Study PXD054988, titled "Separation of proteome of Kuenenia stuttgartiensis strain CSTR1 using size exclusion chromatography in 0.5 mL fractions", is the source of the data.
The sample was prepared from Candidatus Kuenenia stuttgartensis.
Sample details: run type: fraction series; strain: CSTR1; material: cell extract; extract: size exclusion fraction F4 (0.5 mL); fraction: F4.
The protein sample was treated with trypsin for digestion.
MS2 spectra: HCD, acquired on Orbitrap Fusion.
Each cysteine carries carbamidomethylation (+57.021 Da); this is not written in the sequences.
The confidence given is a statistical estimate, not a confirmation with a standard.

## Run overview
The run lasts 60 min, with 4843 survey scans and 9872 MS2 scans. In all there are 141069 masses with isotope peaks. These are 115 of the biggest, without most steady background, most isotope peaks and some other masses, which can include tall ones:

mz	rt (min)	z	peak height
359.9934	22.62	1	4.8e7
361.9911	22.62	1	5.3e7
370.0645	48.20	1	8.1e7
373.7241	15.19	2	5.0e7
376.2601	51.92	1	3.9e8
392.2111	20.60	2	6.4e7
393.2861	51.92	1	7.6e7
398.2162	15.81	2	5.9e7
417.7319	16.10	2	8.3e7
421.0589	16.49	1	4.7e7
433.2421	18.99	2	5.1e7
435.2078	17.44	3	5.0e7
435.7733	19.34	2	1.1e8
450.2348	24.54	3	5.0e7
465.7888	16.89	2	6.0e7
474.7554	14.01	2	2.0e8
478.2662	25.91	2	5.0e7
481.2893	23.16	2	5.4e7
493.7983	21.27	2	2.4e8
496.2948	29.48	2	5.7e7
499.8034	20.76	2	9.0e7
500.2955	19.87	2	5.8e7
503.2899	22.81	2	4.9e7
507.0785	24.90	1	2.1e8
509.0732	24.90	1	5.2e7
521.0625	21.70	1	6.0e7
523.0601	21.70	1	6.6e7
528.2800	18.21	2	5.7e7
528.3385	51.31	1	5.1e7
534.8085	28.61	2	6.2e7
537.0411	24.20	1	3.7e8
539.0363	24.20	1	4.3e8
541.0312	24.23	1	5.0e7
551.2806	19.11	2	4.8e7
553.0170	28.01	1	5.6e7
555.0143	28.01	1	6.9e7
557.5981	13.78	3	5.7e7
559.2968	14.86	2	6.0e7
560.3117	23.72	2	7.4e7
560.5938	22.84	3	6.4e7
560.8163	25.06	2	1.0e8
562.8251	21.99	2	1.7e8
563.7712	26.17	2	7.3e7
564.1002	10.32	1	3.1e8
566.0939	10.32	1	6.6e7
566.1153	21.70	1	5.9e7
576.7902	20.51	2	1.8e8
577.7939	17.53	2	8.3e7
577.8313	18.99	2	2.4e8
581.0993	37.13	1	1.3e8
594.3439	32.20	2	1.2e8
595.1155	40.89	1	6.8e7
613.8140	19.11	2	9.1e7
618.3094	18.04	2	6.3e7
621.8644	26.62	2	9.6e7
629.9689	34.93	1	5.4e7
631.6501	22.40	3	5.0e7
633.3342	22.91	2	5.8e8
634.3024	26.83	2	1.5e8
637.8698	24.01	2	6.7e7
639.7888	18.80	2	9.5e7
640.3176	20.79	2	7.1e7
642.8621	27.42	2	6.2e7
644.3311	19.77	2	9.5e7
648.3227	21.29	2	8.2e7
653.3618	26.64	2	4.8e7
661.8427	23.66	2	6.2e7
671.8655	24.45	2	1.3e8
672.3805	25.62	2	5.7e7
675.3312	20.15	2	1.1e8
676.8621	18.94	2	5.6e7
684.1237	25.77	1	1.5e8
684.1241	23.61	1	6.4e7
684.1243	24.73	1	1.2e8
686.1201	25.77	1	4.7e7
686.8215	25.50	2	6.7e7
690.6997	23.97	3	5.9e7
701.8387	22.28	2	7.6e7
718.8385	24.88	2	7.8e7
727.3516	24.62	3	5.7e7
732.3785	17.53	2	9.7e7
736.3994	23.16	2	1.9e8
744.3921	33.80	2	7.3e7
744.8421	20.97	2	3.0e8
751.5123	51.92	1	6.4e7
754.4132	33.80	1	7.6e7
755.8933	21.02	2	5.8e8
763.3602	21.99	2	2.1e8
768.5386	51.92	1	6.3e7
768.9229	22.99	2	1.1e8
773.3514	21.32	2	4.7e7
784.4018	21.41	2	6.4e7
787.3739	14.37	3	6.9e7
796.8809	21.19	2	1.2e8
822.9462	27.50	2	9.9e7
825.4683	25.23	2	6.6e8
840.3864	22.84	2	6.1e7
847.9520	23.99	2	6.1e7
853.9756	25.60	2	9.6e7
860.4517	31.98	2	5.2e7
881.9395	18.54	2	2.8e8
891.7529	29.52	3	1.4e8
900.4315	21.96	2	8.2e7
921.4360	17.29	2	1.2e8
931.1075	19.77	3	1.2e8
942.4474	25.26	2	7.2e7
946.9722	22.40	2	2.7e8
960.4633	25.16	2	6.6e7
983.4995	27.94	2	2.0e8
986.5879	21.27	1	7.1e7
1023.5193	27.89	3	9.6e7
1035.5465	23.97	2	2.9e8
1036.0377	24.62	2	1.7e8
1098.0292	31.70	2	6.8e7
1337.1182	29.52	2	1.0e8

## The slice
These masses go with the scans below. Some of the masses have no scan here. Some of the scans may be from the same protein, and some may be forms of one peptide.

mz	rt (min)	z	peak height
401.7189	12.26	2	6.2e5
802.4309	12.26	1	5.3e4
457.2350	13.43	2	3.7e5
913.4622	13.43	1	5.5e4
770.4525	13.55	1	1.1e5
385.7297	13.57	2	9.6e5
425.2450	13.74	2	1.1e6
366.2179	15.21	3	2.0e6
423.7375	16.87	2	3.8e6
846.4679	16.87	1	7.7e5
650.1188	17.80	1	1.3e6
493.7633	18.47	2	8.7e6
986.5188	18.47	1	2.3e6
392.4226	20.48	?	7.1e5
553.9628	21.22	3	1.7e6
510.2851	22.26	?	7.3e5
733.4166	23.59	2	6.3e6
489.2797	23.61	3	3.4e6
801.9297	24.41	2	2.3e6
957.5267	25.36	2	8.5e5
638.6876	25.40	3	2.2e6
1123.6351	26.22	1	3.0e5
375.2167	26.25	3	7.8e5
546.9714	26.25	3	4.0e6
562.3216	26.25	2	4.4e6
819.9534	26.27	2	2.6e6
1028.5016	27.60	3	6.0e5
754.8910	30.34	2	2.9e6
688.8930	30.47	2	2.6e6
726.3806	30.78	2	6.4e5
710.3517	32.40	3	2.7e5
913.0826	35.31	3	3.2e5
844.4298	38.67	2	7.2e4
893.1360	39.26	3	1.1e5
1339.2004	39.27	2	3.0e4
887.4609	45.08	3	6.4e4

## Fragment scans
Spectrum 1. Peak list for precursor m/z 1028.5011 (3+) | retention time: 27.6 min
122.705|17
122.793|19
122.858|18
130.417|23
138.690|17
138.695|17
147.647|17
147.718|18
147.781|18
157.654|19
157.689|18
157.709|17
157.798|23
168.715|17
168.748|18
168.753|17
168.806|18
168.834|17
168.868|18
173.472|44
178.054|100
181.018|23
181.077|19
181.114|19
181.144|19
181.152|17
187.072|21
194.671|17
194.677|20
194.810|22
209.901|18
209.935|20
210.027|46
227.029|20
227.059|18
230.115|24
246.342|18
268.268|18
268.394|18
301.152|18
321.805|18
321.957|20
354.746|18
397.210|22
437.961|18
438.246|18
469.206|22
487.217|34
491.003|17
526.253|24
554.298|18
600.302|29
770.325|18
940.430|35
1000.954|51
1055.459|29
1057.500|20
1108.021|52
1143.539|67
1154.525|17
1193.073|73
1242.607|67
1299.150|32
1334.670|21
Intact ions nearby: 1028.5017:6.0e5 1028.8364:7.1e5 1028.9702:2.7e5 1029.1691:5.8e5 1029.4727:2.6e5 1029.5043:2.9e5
Peak identities: 397.210 (y3 +YSK) | 526.253 (y4 +E) | 770.325 (y6 +ED) | 940.430 (y8 +GL) | 1055.459 (y9 +D) | 1154.525 (y10 +V) | 1000.954 (y18++) | 1057.500 (y19++ +L) | 1108.021 (y20++ +T) | 1143.539 (y21++ +A) | 1193.073 (y22++ +V) | 1242.607 (y23++ +V) | 1299.150 (y24++ +I) | 1334.670 (y25++ +A) | 187.072 (b2 +GE) | 487.217 (b5 +TQA) | 600.302 (b6 +I) | 469.206 (b5-H2O) | 301.152 (internal-TQA)
Rank 1: GETQAIVVATLGTTSDEQKVDGLEDEYSK (0.99)

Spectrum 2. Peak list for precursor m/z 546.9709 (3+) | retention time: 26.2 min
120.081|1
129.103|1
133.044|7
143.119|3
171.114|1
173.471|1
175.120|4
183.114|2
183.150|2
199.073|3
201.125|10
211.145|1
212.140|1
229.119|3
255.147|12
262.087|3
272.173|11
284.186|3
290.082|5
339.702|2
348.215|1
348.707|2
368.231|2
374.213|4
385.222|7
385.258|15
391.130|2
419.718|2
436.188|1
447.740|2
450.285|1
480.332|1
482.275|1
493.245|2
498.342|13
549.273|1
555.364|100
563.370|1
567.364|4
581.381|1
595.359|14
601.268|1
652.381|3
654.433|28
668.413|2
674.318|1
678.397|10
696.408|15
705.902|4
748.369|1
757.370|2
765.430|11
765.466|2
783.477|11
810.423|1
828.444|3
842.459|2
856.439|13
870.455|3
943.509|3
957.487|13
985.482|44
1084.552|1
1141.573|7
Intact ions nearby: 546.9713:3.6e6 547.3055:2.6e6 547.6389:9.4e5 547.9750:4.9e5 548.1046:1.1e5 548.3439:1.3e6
Peak identities: 175.120 (y1 +R) | 272.173 (y2 +P) | 385.258 (y3 +L) | 498.342 (y4 +I) | 555.364 (y5 +G) | 654.433 (y6 +V) | 783.477 (y7 +E) | 943.509 (y8 +C) | 705.902 (y12++) | 229.119 (b2 +DI) | 385.222 (b3 +R) | 482.275 (b4 +P) | 595.359 (b5 +I) | 696.408 (b6 +T) | 348.707 (b6++) | 856.439 (b7 +C) | 985.482 (b8 +E) | 493.245 (b8++) | 1084.552 (b9 +V) | 1141.573 (b10 +G) | 255.147 (y2-NH3) | 368.231 (y3-NH3) | 480.332 (y4-H2O) | 765.466 (y7-H2O) | 678.397 (b6-H2O) | 339.702 (b6-H2O++) | 419.718 (b7-H2O++) | 201.125 (a2) | 567.364 (a5) | 668.413 (a6) | 828.444 (a7) | 957.487 (a8) | 143.119 (internal-GI-CO) | 171.114 (internal-GI) | 183.150 (internal-PI-CO) | 211.145 (internal-PI) | 262.087 (internal-TC) | 290.082 (internal-CE) | 391.130 (internal-TCE) | 601.268 (internal-PITCE) | 133.044 (Imm-C(cam))
Rank 1: DIRPITCEVGILPR (0.99)

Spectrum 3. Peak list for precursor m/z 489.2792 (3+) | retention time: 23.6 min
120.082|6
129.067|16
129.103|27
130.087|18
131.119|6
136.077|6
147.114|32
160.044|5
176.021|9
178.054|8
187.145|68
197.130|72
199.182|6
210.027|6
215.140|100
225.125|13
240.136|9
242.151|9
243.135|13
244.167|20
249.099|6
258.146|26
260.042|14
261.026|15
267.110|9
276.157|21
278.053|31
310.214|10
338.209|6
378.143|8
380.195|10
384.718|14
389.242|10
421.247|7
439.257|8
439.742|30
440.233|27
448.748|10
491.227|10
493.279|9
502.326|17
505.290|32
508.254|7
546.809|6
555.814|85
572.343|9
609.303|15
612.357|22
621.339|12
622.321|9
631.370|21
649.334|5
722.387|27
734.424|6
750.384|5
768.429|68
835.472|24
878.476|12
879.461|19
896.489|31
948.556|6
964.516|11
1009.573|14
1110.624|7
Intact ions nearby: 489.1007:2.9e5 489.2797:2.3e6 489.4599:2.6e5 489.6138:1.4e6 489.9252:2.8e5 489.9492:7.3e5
Peak identities: 147.114 (y1 +K) | 276.157 (y2 +E) | 389.242 (y3 +I) | 502.326 (y4 +L) | 631.370 (y5 +E) | 768.429 (y6 +H) | 384.718 (y6++) | 896.489 (y7 +Q) | 448.748 (y7++) | 1009.573 (y8 +L) | 505.290 (y8++) | 1110.624 (y9 +T) | 555.814 (y9++) | 612.357 (y10++ +I) | 243.135 (b2 +EI) | 835.472 (b7) | 964.516 (b8 +E) | 129.103 (y1-H2O) | 130.087 (y1-NH3) | 258.146 (y2-H2O) | 878.476 (y7-H2O) | 879.461 (y7-NH3) | 439.742 (y7-H2O++) | 440.233 (y7-NH3++) | 546.809 (y9-H2O++) | 225.125 (b2-H2O) | 338.209 (b3-H2O) | 439.257 (b4-H2O) | 215.140 (a2) | 242.151 (internal-LQ) | 249.099 (internal-HE-H2O) | 267.110 (internal-HE) | 380.195 (internal-HEL) | 493.279 (internal-HELI) | 508.254 (internal-LQHE)
Rank 1: EIITLQHELIEK (0.99)

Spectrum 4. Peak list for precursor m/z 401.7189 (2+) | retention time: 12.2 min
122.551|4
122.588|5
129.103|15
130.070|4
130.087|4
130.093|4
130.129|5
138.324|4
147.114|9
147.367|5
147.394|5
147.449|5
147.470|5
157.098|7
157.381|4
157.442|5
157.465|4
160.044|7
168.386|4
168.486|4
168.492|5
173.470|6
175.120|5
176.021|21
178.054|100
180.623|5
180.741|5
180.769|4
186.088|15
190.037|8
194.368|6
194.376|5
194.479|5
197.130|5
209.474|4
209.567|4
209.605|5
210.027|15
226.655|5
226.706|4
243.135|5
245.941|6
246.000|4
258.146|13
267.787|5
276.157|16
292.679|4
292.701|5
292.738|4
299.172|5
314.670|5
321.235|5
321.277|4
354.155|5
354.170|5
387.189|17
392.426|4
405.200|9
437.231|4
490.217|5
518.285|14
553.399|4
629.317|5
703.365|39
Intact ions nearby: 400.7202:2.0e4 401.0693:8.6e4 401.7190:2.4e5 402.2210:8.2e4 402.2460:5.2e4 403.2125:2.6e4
Peak identities: 147.114 (y1 +K) | 276.157 (y2 +E) | 405.200 (y3 +E) | 518.285 (y4 +I) | 703.365 (y6 +GQ) | 157.098 (b2 +VG) | 130.087 (y1-NH3) | 258.146 (y2-H2O) | 387.189 (y3-H2O) | 629.317 (y5-NH3) | 314.670 (y5-H2O++) | 129.103 (a2) | 299.172 (internal-GQI)
Rank 1: VGQIEEK (0.99)

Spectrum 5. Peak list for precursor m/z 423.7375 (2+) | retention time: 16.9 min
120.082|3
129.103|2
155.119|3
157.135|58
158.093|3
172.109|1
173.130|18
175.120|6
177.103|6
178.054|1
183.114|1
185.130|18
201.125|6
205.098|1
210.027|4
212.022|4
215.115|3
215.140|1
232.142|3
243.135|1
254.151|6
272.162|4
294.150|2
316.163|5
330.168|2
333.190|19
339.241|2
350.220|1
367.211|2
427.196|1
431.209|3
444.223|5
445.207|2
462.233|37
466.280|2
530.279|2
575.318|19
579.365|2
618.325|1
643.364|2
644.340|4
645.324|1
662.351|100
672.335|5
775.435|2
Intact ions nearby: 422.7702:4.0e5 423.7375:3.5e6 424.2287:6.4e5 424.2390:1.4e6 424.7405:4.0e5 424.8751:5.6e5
Peak identities: 175.120 (y1 +R) | 232.142 (y2 +G) | 333.190 (y3 +T) | 462.233 (y4 +E) | 575.318 (y5 +I) | 662.351 (y6 +S) | 775.435 (y7 +L) | 185.130 (b2 +AL) | 272.162 (b3 +S) | 158.093 (y1-NH3) | 215.115 (y2-NH3) | 316.163 (y3-NH3) | 444.223 (y4-H2O) | 445.207 (y4-NH3) | 644.340 (y6-H2O) | 645.324 (y6-NH3) | 254.151 (b3-H2O) | 157.135 (a2) | 173.130 (internal-LS-CO) | 183.114 (internal-LS-H2O) | 201.125 (internal-LS) | 215.140 (internal-IE-CO) | 243.135 (internal-IE) | 330.168 (internal-SIE)
Rank 1: ALSIETGR (0.99)

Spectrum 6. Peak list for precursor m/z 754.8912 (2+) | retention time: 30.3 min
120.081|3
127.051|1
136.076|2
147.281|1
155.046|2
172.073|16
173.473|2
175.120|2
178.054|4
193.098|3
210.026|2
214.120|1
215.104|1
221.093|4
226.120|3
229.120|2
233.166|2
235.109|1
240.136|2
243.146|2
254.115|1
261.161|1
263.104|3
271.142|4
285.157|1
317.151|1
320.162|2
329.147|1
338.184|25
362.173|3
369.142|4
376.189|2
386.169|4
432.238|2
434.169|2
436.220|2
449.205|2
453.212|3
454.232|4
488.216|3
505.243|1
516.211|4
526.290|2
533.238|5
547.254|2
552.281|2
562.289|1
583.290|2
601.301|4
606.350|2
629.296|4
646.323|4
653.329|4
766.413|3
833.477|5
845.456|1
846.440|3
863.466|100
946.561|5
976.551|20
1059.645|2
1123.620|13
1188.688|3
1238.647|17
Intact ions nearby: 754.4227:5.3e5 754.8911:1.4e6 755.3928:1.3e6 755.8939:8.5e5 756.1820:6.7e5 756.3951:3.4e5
Peak identities: 175.120 (y1 +R) | 338.184 (y2 +Y) | 453.212 (y3 +D) | 552.281 (y4 +V) | 653.329 (y5 +T) | 766.413 (y6 +L) | 863.466 (y7 +P) | 432.238 (y7++) | 976.551 (y8 +L) | 1123.620 (y9 +F) | 1238.647 (y10 +D) | 172.073 (b2 +GN) | 271.142 (b3 +V) | 386.169 (b4 +D) | 533.238 (b5 +F) | 646.323 (b6 +L) | 845.456 (y7-H2O) | 846.440 (y7-NH3) | 155.046 (b2-NH3) | 254.115 (b3-NH3) | 369.142 (b4-NH3) | 516.211 (b5-NH3) | 629.296 (b6-NH3) | 243.146 (a3) | 505.243 (a5) | 214.120 (internal-NV) | 215.104 (internal-VD) | 233.166 (internal-FL-CO) | 235.109 (internal-DF-CO) | 261.161 (internal-FL) | 263.104 (internal-DF) | 329.147 (internal-NVD) | 362.173 (internal-VDF) | 376.189 (internal-DFL) | 526.290 (internal-PLTVD) | 120.081 (Imm-F) | 136.076 (Imm-Y)
Rank 1: GNVDFLPLTVDYR (0.99)
Looks chimeric with: GYVELINITSSAIK [z=2] - 221.093 (b2) | 320.162 (b3) | 449.205 (b4) | 562.289 (b5) | 606.350 (y6) | 833.477 (y8) | 946.561 (y9) | 1059.645 (y10) | 1188.688 (y11)

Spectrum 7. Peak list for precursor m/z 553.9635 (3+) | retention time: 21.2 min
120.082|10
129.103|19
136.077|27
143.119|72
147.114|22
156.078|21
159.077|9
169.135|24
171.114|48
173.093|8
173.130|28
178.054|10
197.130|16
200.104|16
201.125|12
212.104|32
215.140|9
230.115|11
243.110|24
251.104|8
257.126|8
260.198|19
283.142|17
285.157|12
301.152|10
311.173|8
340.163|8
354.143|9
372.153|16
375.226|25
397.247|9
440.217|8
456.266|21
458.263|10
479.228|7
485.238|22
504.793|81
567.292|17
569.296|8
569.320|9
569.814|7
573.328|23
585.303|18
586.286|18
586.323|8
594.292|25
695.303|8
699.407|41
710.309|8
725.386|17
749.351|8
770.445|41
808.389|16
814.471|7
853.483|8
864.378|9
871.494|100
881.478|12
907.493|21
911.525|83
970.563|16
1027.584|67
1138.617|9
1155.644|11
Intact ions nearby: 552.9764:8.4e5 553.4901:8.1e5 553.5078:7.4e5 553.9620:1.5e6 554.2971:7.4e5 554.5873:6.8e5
Peak identities: no assignments
Rank 1: no peptide assigned

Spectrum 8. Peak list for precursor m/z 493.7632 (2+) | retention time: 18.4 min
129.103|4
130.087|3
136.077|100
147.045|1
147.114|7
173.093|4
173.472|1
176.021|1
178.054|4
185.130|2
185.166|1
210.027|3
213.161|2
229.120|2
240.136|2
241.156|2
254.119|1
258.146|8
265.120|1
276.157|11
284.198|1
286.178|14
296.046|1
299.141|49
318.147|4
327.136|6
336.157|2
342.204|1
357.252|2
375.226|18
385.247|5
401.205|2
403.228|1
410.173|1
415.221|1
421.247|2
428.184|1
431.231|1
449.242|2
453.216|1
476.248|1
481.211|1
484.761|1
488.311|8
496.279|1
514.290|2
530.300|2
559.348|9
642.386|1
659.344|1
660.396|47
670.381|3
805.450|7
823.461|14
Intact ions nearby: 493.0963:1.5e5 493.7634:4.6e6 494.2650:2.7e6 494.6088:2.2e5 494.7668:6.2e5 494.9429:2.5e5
Peak identities: 147.114 (y1 +K) | 276.157 (y2 +E) | 375.226 (y3 +V) | 488.311 (y4 +I) | 559.348 (y5 +A) | 660.396 (y6 +T) | 823.461 (y7 +Y) | 327.136 (b2 +YY) | 428.184 (b3 +T) | 129.103 (y1-H2O) | 130.087 (y1-NH3) | 258.146 (y2-H2O) | 642.386 (y6-H2O) | 805.450 (y7-H2O) | 403.228 (y7-H2O++) | 410.173 (b3-H2O) | 481.211 (b4-H2O) | 299.141 (a2) | 484.761 (precursor-H2O++) | 173.093 (internal-TA) | 185.130 (internal-AI) | 185.166 (internal-IV-CO) | 213.161 (internal-IV) | 229.120 (internal-VE) | 265.120 (internal-YT) | 284.198 (internal-AIV) | 286.178 (internal-TAI) | 318.147 (internal-YTA-H2O) | 336.157 (internal-YTA) | 342.204 (internal-IVE) | 385.247 (internal-TAIV) | 449.242 (internal-YTAI) | 136.077 (Imm-Y)
Rank 1: YYTAIVEK (0.99)

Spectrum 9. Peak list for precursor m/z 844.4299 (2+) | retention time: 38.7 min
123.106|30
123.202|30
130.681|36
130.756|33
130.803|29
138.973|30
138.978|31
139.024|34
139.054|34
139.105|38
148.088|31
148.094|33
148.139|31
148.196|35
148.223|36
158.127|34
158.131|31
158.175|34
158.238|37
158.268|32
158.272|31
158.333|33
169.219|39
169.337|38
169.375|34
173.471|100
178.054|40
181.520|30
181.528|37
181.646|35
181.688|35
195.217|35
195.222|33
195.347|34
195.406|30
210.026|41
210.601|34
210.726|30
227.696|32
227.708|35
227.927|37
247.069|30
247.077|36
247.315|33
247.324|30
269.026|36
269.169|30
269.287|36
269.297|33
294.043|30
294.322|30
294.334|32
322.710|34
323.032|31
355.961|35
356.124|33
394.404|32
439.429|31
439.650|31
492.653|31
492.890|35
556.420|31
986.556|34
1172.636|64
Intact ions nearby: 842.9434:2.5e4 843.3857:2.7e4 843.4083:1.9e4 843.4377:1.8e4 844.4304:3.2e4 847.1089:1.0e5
Peak identities: no assignments
Rank 1: unknown

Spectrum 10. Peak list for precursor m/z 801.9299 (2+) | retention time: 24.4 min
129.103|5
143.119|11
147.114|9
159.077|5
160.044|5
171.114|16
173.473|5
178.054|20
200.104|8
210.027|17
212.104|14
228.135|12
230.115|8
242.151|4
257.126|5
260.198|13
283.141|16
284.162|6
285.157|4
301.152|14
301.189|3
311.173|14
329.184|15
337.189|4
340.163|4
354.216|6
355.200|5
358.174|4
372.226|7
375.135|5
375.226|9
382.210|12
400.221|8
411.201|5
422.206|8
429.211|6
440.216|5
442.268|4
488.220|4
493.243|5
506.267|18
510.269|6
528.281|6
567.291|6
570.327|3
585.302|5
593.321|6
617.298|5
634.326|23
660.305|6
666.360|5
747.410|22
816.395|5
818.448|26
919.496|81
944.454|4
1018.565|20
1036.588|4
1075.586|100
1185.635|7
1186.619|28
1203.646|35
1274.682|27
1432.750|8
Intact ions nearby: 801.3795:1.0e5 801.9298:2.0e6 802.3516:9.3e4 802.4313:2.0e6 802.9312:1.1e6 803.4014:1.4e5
Peak identities: 147.114 (y1 +K) | 260.198 (y2 +I) | 375.226 (y3 +D) | 506.267 (y4 +M) | 634.326 (y5 +Q) | 747.410 (y6 +L) | 818.448 (y7 +A) | 919.496 (y8 +T) | 1018.565 (y9 +V) | 1075.586 (y10 +G) | 1203.646 (y11 +Q) | 1274.682 (y12 +A) | 1432.750 (y14 +GT) | 171.114 (b2 +VA) | 228.135 (b3 +G) | 329.184 (b4 +T) | 400.221 (b5 +A) | 528.281 (b6 +Q) | 585.302 (b7 +G) | 129.103 (y1-H2O) | 617.298 (y5-NH3) | 1185.635 (y11-H2O) | 1186.619 (y11-NH3) | 593.321 (y11-H2O++) | 311.173 (b4-H2O) | 382.210 (b5-H2O) | 510.269 (b6-H2O) | 567.291 (b7-H2O) | 666.360 (b8-H2O) | 143.119 (a2) | 301.189 (a4) | 372.226 (a5) | 159.077 (internal-GT) | 200.104 (internal-AQ) | 212.104 (internal-AGT-H2O) | 230.115 (internal-AGT) | 242.151 (internal-LQ) | 257.126 (internal-AQG) | 283.141 (internal-TAQ-H2O) | 285.157 (internal-QGV) | 301.152 (internal-TAQ) | 358.174 (internal-GTAQ) | 375.135 (internal-QMD) | 488.220 (internal-LQMD)
Rank 1: VAGTAQGVTALQMDIK (0.99)

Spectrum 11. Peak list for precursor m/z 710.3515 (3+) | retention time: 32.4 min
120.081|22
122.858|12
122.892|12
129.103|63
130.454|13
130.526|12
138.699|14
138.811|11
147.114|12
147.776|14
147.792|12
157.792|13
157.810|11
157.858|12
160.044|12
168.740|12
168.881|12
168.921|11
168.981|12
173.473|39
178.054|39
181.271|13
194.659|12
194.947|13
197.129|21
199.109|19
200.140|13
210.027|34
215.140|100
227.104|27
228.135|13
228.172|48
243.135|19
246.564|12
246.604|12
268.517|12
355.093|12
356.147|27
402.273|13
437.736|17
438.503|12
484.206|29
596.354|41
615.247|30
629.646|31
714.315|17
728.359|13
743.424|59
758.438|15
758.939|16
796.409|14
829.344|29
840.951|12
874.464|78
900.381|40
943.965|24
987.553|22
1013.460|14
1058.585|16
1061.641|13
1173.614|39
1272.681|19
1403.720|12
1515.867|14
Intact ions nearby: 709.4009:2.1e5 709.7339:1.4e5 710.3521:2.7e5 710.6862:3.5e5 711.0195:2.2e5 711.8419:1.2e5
Peak identities: 147.114 (y1 +K) | 402.273 (y4 +AAI) | 596.354 (y6 +GH) | 743.424 (y7 +F) | 874.464 (y8 +M) | 437.736 (y8++) | 987.553 (y9 +I) | 1058.585 (y10 +A) | 1173.614 (y11 +D) | 1272.681 (y12 +V) | 1403.720 (y13 +M) | 943.965 (y17++) | 629.646 (y17+++) | 243.135 (b2 +EI) | 129.103 (y1-H2O) | 215.140 (a2) | 356.147 (internal-PEE) | 484.206 (internal-PEEQ) | 615.247 (internal-PEEQM) | 714.315 (internal-PEEQMV) | 120.081 (Imm-F)
Rank 1: EIPEEQMVDAIMFGHAAIK (0.99)

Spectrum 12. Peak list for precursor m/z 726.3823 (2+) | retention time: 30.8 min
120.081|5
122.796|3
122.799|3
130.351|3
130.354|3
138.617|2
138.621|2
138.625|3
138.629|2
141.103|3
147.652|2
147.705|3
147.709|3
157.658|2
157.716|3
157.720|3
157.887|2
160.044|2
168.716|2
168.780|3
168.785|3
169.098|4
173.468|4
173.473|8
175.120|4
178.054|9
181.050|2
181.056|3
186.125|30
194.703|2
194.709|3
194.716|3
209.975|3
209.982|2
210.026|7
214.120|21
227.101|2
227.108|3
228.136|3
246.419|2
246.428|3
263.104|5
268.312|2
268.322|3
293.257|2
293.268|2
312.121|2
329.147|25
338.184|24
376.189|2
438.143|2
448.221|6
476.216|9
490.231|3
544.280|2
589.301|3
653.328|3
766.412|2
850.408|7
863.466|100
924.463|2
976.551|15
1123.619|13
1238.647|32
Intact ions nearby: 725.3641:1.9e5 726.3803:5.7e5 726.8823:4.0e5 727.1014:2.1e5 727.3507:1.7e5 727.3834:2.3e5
Relative to scan 6, this peptide measures about 57.02 Da lighter. Recurring here: that scan's y1, y2, y5, y6, y7, y8, y9 and y10. Moved by the same mass: scan 6's b3 to 214.120 (b2 here), b4 to 329.147 (b3 here), b5 to 476.216 (b4 here), b6 to 589.301 (b5 here).
Peak identities: 175.120 (y1 +R) | 338.184 (y2 +Y) | 653.328 (y5 +TVD) | 766.412 (y6 +L) | 863.466 (y7 +P) | 976.551 (y8 +L) | 1123.619 (y9 +F) | 1238.647 (y10 +D) | 214.120 (b2 +NV) | 329.147 (b3 +D) | 476.216 (b4 +F) | 589.301 (b5 +L) | 312.121 (b3-NH3) | 186.125 (a2) | 448.221 (a4) | 263.104 (internal-DF) | 376.189 (internal-DFL) | 120.081 (Imm-F)
Rank 1: NVDFLPLTVDYR (0.99)

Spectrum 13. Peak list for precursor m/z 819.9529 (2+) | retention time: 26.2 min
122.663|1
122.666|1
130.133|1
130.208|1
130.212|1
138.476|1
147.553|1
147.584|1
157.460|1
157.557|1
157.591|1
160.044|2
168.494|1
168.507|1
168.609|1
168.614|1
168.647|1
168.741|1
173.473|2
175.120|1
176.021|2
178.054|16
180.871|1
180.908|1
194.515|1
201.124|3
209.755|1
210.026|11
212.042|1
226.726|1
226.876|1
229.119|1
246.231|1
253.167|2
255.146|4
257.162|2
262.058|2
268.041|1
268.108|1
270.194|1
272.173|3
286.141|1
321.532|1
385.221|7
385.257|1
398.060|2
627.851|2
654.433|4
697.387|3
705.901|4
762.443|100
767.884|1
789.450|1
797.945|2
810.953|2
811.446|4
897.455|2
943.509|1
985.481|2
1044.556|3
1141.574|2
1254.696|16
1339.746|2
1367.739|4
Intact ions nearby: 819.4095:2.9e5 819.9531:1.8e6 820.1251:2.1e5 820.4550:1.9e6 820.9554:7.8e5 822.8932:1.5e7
The same neutral mass as scan 2, at another charge and at about the same time. Shared peaks include that scan's b8, b10, y1, y2, y3, y6, y8 and y12++.
Peak identities: 175.120 (y1 +R) | 272.173 (y2 +P) | 385.257 (y3 +L) | 654.433 (y6 +VGI) | 943.509 (y8 +CE) | 1044.556 (y9 +T) | 1254.696 (y11 +PI) | 627.851 (y11++) | 705.901 (y12++ +R) | 762.443 (y13++ +I) | 229.119 (b2 +DI) | 385.221 (b3 +R) | 985.481 (b8) | 1141.574 (b10 +VG) | 1367.739 (b12 +IL) | 255.146 (y2-NH3) | 697.387 (y12-NH3++) | 201.124 (a2) | 1339.746 (a12) | 810.953 (precursor-H2O++) | 811.446 (precursor-NH3++) | 270.194 (internal-IR) | 286.141 (internal-EVG)
Rank 1: DIRPITCEVGILPR (0.99)

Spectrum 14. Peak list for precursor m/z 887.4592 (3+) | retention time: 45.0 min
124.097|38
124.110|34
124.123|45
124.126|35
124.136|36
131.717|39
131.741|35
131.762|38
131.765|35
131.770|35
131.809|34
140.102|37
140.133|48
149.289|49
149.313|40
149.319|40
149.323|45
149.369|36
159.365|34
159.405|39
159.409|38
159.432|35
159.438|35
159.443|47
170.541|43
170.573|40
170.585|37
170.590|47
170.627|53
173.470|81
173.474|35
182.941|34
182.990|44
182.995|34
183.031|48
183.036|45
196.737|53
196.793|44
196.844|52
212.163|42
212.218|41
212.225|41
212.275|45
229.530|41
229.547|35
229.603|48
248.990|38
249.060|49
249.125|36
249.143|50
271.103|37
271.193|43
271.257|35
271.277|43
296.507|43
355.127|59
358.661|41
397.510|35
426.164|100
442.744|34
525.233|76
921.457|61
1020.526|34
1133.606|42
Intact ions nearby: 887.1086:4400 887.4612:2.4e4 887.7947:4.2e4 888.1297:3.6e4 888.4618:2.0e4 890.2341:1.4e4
Peak identities: 921.457 (y9) | 1020.526 (y10 +V) | 1133.606 (y11 +L) | 355.127 (b4) | 426.164 (b5 +A) | 525.233 (b6 +V)
Rank 1: (-17.03)-QADGAVLVQYGETIVLVTAVSASEEK (0.60)

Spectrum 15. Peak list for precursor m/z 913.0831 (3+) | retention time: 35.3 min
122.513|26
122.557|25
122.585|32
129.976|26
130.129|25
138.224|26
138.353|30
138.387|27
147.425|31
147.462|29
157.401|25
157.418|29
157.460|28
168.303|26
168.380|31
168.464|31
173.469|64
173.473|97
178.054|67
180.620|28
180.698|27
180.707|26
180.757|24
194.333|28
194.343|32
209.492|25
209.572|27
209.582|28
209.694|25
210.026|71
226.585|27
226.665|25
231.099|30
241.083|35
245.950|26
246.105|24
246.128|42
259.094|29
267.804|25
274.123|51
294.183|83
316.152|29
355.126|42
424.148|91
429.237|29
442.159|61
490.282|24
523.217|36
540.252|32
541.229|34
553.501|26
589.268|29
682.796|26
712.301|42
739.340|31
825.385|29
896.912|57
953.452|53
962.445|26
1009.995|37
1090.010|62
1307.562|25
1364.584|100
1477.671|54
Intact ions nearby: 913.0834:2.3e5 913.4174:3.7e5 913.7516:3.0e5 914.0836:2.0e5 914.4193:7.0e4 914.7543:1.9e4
Peak identities: 294.183 (y2 +FK) | 540.252 (y4 +MD) | 712.301 (y6 +GD) | 825.385 (y7 +L) | 962.445 (y8 +H) | 1307.562 (y11 +TED) | 1364.584 (y12 +G) | 682.796 (y12++) | 1477.671 (y13 +L) | 739.340 (y13++) | 896.912 (y16++ +SDI) | 953.452 (y17++ +L) | 1009.995 (y18++ +I) | 1090.010 (y19++ +C) | 259.094 (b2 +EE) | 241.083 (b2-H2O) | 355.126 (b3-H2O) | 442.159 (b4-H2O) | 541.229 (b5-H2O) | 231.099 (a2) | 316.152 (internal-LSD) | 429.237 (internal-ILSD)
Rank 1: EENSVCILSDILGTEDHLGDMDFK (0.99)

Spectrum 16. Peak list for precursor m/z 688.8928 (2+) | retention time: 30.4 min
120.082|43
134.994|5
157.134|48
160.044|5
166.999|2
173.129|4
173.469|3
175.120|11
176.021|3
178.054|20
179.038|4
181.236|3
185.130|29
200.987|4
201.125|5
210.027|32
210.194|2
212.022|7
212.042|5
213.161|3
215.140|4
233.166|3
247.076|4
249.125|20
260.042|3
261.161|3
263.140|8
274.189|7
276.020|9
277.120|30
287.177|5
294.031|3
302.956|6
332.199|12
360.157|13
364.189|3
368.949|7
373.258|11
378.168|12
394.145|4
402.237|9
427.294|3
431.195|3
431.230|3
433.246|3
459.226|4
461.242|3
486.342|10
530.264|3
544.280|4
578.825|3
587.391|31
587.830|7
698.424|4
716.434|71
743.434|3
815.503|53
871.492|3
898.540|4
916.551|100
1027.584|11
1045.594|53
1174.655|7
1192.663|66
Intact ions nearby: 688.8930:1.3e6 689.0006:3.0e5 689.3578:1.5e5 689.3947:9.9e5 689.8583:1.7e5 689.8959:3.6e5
Peak identities: 175.120 (y1 +R) | 274.189 (y2 +V) | 373.258 (y3 +V) | 486.342 (y4 +I) | 587.391 (y5 +T) | 716.434 (y6 +E) | 815.503 (y7 +V) | 916.551 (y8 +T) | 1045.594 (y9 +E) | 1192.663 (y10 +F) | 185.130 (b2 +AI) | 332.199 (b3 +F) | 461.242 (b4 +E) | 698.424 (y6-H2O) | 898.540 (y8-H2O) | 1027.584 (y9-H2O) | 1174.655 (y10-H2O) | 587.830 (y10-H2O++) | 544.280 (b5-H2O) | 157.134 (a2) | 433.246 (a4) | 173.129 (internal-TV-CO) | 201.125 (internal-TV) | 213.161 (internal-IV) | 215.140 (internal-TI) | 233.166 (internal-IF-CO) | 249.125 (internal-FE-CO) | 261.161 (internal-IF) | 277.120 (internal-FE) | 360.157 (internal-FET-H2O) | 378.168 (internal-FET) | 120.082 (Imm-F)
Rank 1: AIFETVETIVVR (0.99)

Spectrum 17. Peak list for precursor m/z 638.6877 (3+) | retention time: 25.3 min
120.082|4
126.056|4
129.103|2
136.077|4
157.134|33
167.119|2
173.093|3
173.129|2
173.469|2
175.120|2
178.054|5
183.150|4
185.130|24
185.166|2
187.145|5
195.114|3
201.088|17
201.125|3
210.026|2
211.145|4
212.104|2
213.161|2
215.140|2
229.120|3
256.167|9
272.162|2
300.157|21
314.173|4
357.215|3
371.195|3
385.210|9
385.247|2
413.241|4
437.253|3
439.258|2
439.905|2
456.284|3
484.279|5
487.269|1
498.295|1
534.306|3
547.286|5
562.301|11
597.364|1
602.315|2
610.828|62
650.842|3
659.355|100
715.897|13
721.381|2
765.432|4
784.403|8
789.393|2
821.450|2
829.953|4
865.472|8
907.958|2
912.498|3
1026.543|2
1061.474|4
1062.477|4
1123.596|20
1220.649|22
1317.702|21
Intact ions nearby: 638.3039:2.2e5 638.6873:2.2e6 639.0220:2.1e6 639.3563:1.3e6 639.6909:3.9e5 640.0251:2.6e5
Peak identities: 175.120 (y1 +R) | 784.403 (y6) | 912.498 (y7 +K) | 1026.543 (y8 +N) | 1123.596 (y9 +P) | 562.301 (y9++) | 1220.649 (y10 +P) | 610.828 (y10++) | 1317.702 (y11 +P) | 659.355 (y11++) | 715.897 (y12++ +L) | 765.432 (y13++ +V) | 829.953 (y14++ +E) | 865.472 (y15++ +A) | 185.130 (b2 +AL) | 256.167 (b3 +A) | 385.210 (b4 +E) | 484.279 (b5 +V) | 597.364 (b6 +L) | 602.315 (y10-NH3++) | 650.842 (y11-NH3++) | 167.119 (b2-H2O) | 157.134 (a2) | 357.215 (a4) | 456.284 (a5) | 173.093 (internal-AE-CO) | 183.150 (internal-LP-CO) | 185.166 (internal-VL-CO) | 195.114 (internal-PP) | 201.088 (internal-AE) | 201.125 (internal-EV-CO) | 211.145 (internal-LP) | 212.104 (internal-PN) | 213.161 (internal-VL) | 229.120 (internal-EV) | 300.157 (internal-AEV) | 314.173 (internal-LAE) | 413.241 (internal-LAEV) | 437.253 (internal-PPNK) | 439.258 (internal-EVLP) | 487.269 (internal-PNKF) | 534.306 (internal-PPPNK) | 120.082 (Imm-F) | 136.077 (Imm-Y)
Rank 1: ALAEVLPPPNKFPYTTR (0.99)

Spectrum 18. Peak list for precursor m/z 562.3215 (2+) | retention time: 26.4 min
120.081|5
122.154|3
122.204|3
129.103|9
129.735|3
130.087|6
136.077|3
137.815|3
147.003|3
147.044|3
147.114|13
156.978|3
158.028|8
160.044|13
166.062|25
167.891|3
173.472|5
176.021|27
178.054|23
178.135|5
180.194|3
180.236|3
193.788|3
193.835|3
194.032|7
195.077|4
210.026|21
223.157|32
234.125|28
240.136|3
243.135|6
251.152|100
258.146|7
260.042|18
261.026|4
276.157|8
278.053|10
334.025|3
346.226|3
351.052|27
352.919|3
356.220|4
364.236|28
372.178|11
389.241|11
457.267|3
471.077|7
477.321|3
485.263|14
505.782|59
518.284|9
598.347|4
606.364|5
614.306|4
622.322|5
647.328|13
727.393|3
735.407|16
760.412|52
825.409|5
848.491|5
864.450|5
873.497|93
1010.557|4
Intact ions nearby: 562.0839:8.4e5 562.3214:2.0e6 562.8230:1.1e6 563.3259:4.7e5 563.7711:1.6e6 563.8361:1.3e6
Peak identities: 147.114 (y1 +K) | 276.157 (y2 +E) | 389.241 (y3 +L) | 518.284 (y4 +E) | 647.328 (y5 +E) | 760.412 (y6 +L) | 873.497 (y7 +I) | 1010.557 (y8 +H) | 505.782 (y8++) | 251.152 (b2 +LH) | 364.236 (b3 +I) | 477.321 (b4 +L) | 606.364 (b5 +E) | 735.407 (b6 +E) | 848.491 (b7 +L) | 129.103 (y1-H2O) | 130.087 (y1-NH3) | 258.146 (y2-H2O) | 346.226 (b3-H2O) | 223.157 (a2) | 243.135 (internal-LE) | 356.220 (internal-ILE) | 372.178 (internal-LEE) | 485.263 (internal-ILEE)
Rank 1: LHILEELEK (0.99)

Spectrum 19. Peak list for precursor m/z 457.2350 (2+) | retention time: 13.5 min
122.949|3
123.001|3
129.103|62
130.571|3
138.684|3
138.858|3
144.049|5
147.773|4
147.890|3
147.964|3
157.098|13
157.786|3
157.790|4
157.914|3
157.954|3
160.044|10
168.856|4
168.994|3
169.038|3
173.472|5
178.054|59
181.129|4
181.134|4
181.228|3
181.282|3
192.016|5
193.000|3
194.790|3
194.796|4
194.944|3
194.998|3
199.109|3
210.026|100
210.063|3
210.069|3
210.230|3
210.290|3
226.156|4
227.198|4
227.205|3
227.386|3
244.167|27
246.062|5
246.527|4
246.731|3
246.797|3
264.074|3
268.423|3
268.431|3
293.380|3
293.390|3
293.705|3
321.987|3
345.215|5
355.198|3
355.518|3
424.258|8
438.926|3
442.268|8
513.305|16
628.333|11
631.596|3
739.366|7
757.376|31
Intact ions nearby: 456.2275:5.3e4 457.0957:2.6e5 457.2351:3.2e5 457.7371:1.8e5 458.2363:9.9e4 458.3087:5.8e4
Peak identities: 244.167 (y2 +PK) | 345.215 (y3 +T) | 442.268 (y4 +P) | 513.305 (y5 +A) | 628.333 (y6 +D) | 757.376 (y7 +E) | 157.098 (b2 +GV) | 226.156 (y2-H2O) | 424.258 (y4-H2O) | 739.366 (y7-H2O) | 129.103 (a2)
Rank 1: GVEDAPTPK (0.99)

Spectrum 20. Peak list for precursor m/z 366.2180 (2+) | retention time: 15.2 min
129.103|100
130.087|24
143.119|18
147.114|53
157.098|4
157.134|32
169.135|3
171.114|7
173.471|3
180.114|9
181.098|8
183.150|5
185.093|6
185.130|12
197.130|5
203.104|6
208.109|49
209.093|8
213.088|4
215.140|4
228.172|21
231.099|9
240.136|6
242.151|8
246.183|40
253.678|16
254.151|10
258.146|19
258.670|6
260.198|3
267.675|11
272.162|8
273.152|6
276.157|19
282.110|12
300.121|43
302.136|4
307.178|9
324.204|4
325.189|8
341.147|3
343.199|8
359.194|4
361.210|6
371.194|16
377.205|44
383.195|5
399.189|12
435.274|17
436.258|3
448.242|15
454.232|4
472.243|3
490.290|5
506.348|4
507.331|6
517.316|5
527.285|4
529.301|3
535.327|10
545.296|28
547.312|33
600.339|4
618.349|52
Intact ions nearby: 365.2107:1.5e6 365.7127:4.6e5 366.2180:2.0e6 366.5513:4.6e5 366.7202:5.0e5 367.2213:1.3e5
Peak identities: 147.114 (y1 +K) | 276.157 (y2 +E) | 377.205 (y3 +T) | 490.290 (y4 +I) | 547.312 (y5 +G) | 618.349 (y6 +A) | 185.130 (b2 +IA) | 242.151 (b3 +G) | 129.103 (y1-H2O) | 130.087 (y1-NH3) | 258.146 (y2-H2O) | 359.194 (y3-H2O) | 529.301 (y5-H2O) | 600.339 (y6-H2O) | 157.134 (a2) | 254.151 (internal-GIT-H2O) | 272.162 (internal-GIT) | 343.199 (internal-AGIT)
Rank 1: IAGITEK (0.95)

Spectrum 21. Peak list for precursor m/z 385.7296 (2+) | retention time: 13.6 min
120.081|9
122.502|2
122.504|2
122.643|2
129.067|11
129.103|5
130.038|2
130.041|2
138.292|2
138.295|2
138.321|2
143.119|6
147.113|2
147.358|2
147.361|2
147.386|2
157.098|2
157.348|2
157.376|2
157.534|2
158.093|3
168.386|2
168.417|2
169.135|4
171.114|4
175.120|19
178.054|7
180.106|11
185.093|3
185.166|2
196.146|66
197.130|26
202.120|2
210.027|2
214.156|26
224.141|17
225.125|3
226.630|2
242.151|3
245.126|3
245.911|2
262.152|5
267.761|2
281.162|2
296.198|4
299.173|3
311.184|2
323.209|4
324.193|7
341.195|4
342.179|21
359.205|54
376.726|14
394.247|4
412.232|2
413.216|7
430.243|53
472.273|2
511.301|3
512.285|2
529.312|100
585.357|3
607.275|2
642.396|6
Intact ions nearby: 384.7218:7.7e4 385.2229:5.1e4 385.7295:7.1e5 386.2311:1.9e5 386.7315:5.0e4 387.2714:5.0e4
Peak identities: 175.120 (y1 +R) | 262.152 (y2 +S) | 359.205 (y3 +P) | 430.243 (y4 +A) | 529.312 (y5 +V) | 642.396 (y6 +I) | 242.151 (b2 +QI) | 158.093 (y1-NH3) | 245.126 (y2-NH3) | 341.195 (y3-H2O) | 342.179 (y3-NH3) | 412.232 (y4-H2O) | 413.216 (y4-NH3) | 511.301 (y5-H2O) | 512.285 (y5-NH3) | 224.141 (b2-H2O) | 225.125 (b2-NH3) | 323.209 (b3-H2O) | 324.193 (b3-NH3) | 394.247 (b4-H2O) | 214.156 (a2) | 376.726 (precursor-H2O++) | 143.119 (internal-VA-CO) | 157.098 (internal-PS-CO) | 171.114 (internal-VA) | 185.093 (internal-PS)
Rank 1: QIVAPSR (0.99)

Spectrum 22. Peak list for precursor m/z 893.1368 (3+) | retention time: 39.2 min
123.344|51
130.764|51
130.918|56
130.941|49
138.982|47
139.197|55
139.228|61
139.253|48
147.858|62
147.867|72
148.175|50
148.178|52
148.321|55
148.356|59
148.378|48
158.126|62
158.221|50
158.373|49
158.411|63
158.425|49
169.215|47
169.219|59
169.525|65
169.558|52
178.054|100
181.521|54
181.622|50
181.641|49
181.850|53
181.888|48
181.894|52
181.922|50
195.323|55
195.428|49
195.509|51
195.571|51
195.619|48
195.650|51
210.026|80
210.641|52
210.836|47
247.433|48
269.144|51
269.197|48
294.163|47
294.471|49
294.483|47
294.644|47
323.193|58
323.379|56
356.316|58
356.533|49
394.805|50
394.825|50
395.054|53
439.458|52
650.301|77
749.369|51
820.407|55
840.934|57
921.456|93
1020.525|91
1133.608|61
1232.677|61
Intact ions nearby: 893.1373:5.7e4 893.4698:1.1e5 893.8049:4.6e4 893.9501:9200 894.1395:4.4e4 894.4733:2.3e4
Peak identities: 650.301 (y6) | 749.369 (y7 +V) | 820.407 (y8 +A) | 921.456 (y9 +T) | 1020.525 (y10 +V) | 1133.608 (y11 +L) | 1232.677 (y12 +V)
Rank 1: QADGAVLVQYGETIVLVTAVSASEEK (0.90)

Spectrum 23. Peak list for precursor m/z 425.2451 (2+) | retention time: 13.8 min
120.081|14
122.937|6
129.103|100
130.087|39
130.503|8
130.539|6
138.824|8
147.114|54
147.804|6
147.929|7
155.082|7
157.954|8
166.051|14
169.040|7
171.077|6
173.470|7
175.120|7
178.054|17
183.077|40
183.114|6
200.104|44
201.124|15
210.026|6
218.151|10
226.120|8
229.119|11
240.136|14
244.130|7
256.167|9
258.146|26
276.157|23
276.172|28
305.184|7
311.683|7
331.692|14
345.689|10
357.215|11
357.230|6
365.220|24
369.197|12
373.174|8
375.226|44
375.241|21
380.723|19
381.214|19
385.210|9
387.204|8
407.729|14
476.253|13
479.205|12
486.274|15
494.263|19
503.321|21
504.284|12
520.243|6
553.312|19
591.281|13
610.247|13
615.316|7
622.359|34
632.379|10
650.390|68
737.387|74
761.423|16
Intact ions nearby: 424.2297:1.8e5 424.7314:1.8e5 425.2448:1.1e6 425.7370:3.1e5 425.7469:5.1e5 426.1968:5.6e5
Peak identities: 147.114 (y1 +K) | 276.157 (y2 +E) | 375.226 (y3 +V) | 503.321 (y4 +K) | 650.390 (y5 +F) | 200.104 (b2 +AQ) | 129.103 (y1-H2O) | 130.087 (y1-NH3) | 258.146 (y2-H2O) | 357.215 (y3-H2O) | 632.379 (y5-H2O) | 761.423 (y6-NH3) | 380.723 (y6-H2O++) | 381.214 (y6-NH3++) | 183.077 (b2-NH3) | 375.241 (internal-FKV) | 504.284 (internal-FKVE) | 120.081 (Imm-F)
Rank 1: AQFKVEK (0.98)

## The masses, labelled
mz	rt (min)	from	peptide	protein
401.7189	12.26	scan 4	VGQIEEK	pnp
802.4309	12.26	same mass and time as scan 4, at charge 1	VGQIEEK	pnp
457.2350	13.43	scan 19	GVEDAPTPK	pnp
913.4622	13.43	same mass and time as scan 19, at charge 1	GVEDAPTPK	pnp
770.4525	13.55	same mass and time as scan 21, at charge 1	QIVAPSR	pnp
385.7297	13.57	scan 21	QIVAPSR	pnp
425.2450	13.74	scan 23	AQFKVEK	pnp
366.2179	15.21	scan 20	IAGITEK	pnp
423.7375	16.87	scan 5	ALSIETGR	pnp
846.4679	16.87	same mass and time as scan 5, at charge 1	ALSIETGR	pnp
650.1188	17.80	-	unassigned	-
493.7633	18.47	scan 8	YYTAIVEK	pnp
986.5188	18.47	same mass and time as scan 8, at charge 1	YYTAIVEK	pnp
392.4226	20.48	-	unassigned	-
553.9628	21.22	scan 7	unassigned	-
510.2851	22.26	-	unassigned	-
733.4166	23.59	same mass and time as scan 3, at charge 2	EIITLQHELIEK	pnp
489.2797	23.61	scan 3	EIITLQHELIEK	pnp
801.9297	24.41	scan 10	VAGTAQGVTALQMDIK	pnp
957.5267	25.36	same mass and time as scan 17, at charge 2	ALAEVLPPPNKFPYTTR	pnp
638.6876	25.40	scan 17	ALAEVLPPPNKFPYTTR	pnp
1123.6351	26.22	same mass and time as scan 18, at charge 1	LHILEELEK	pnp
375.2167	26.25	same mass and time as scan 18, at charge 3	LHILEELEK	pnp
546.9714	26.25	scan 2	DIRPITCEVGILPR	pnp
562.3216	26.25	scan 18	LHILEELEK	pnp
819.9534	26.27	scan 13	DIRPITCEVGILPR	pnp
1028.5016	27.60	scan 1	GETQAIVVATLGTTSDEQKVDGLEDEYSK	pnp
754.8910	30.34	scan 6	GNVDFLPLTVDYR	pnp
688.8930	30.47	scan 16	AIFETVETIVVR	pnp
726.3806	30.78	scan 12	NVDFLPLTVDYR	pnp
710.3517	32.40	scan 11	EIPEEQMVDAIMFGHAAIK	pnp
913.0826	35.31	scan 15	EENSVCILSDILGTEDHLGDMDFK	pnp
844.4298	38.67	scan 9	unassigned	-
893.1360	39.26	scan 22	QADGAVLVQYGETIVLVTAVSASEEK	pnp
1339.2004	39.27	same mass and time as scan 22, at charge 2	QADGAVLVQYGETIVLVTAVSASEEK	pnp
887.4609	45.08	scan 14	(-17.03)-QADGAVLVQYGETIVLVTAVSASEEK (uncertain)	pnp, if the peptide is right

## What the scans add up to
- Scans 1, 2, 3, 4, 5, 6, 8, 10, 11, 12, 13, 15, 16, 17, 18, 19, 20, 21, 22 and 23: 19 peptides of Polyribonucleotide nucleotidyltransferase (pnp, A0A6G7GXC4, Kuenenia stuttgartiensis). These scans cover residues 2-8, 14-21, 25-63, 153-159, 194-224, 230-236, 249-256, 284-292, 296-307, 324-337, 347-375, 411-427, 472-518 and 532-540 of its 703 residues. Scan 14 may belong here too.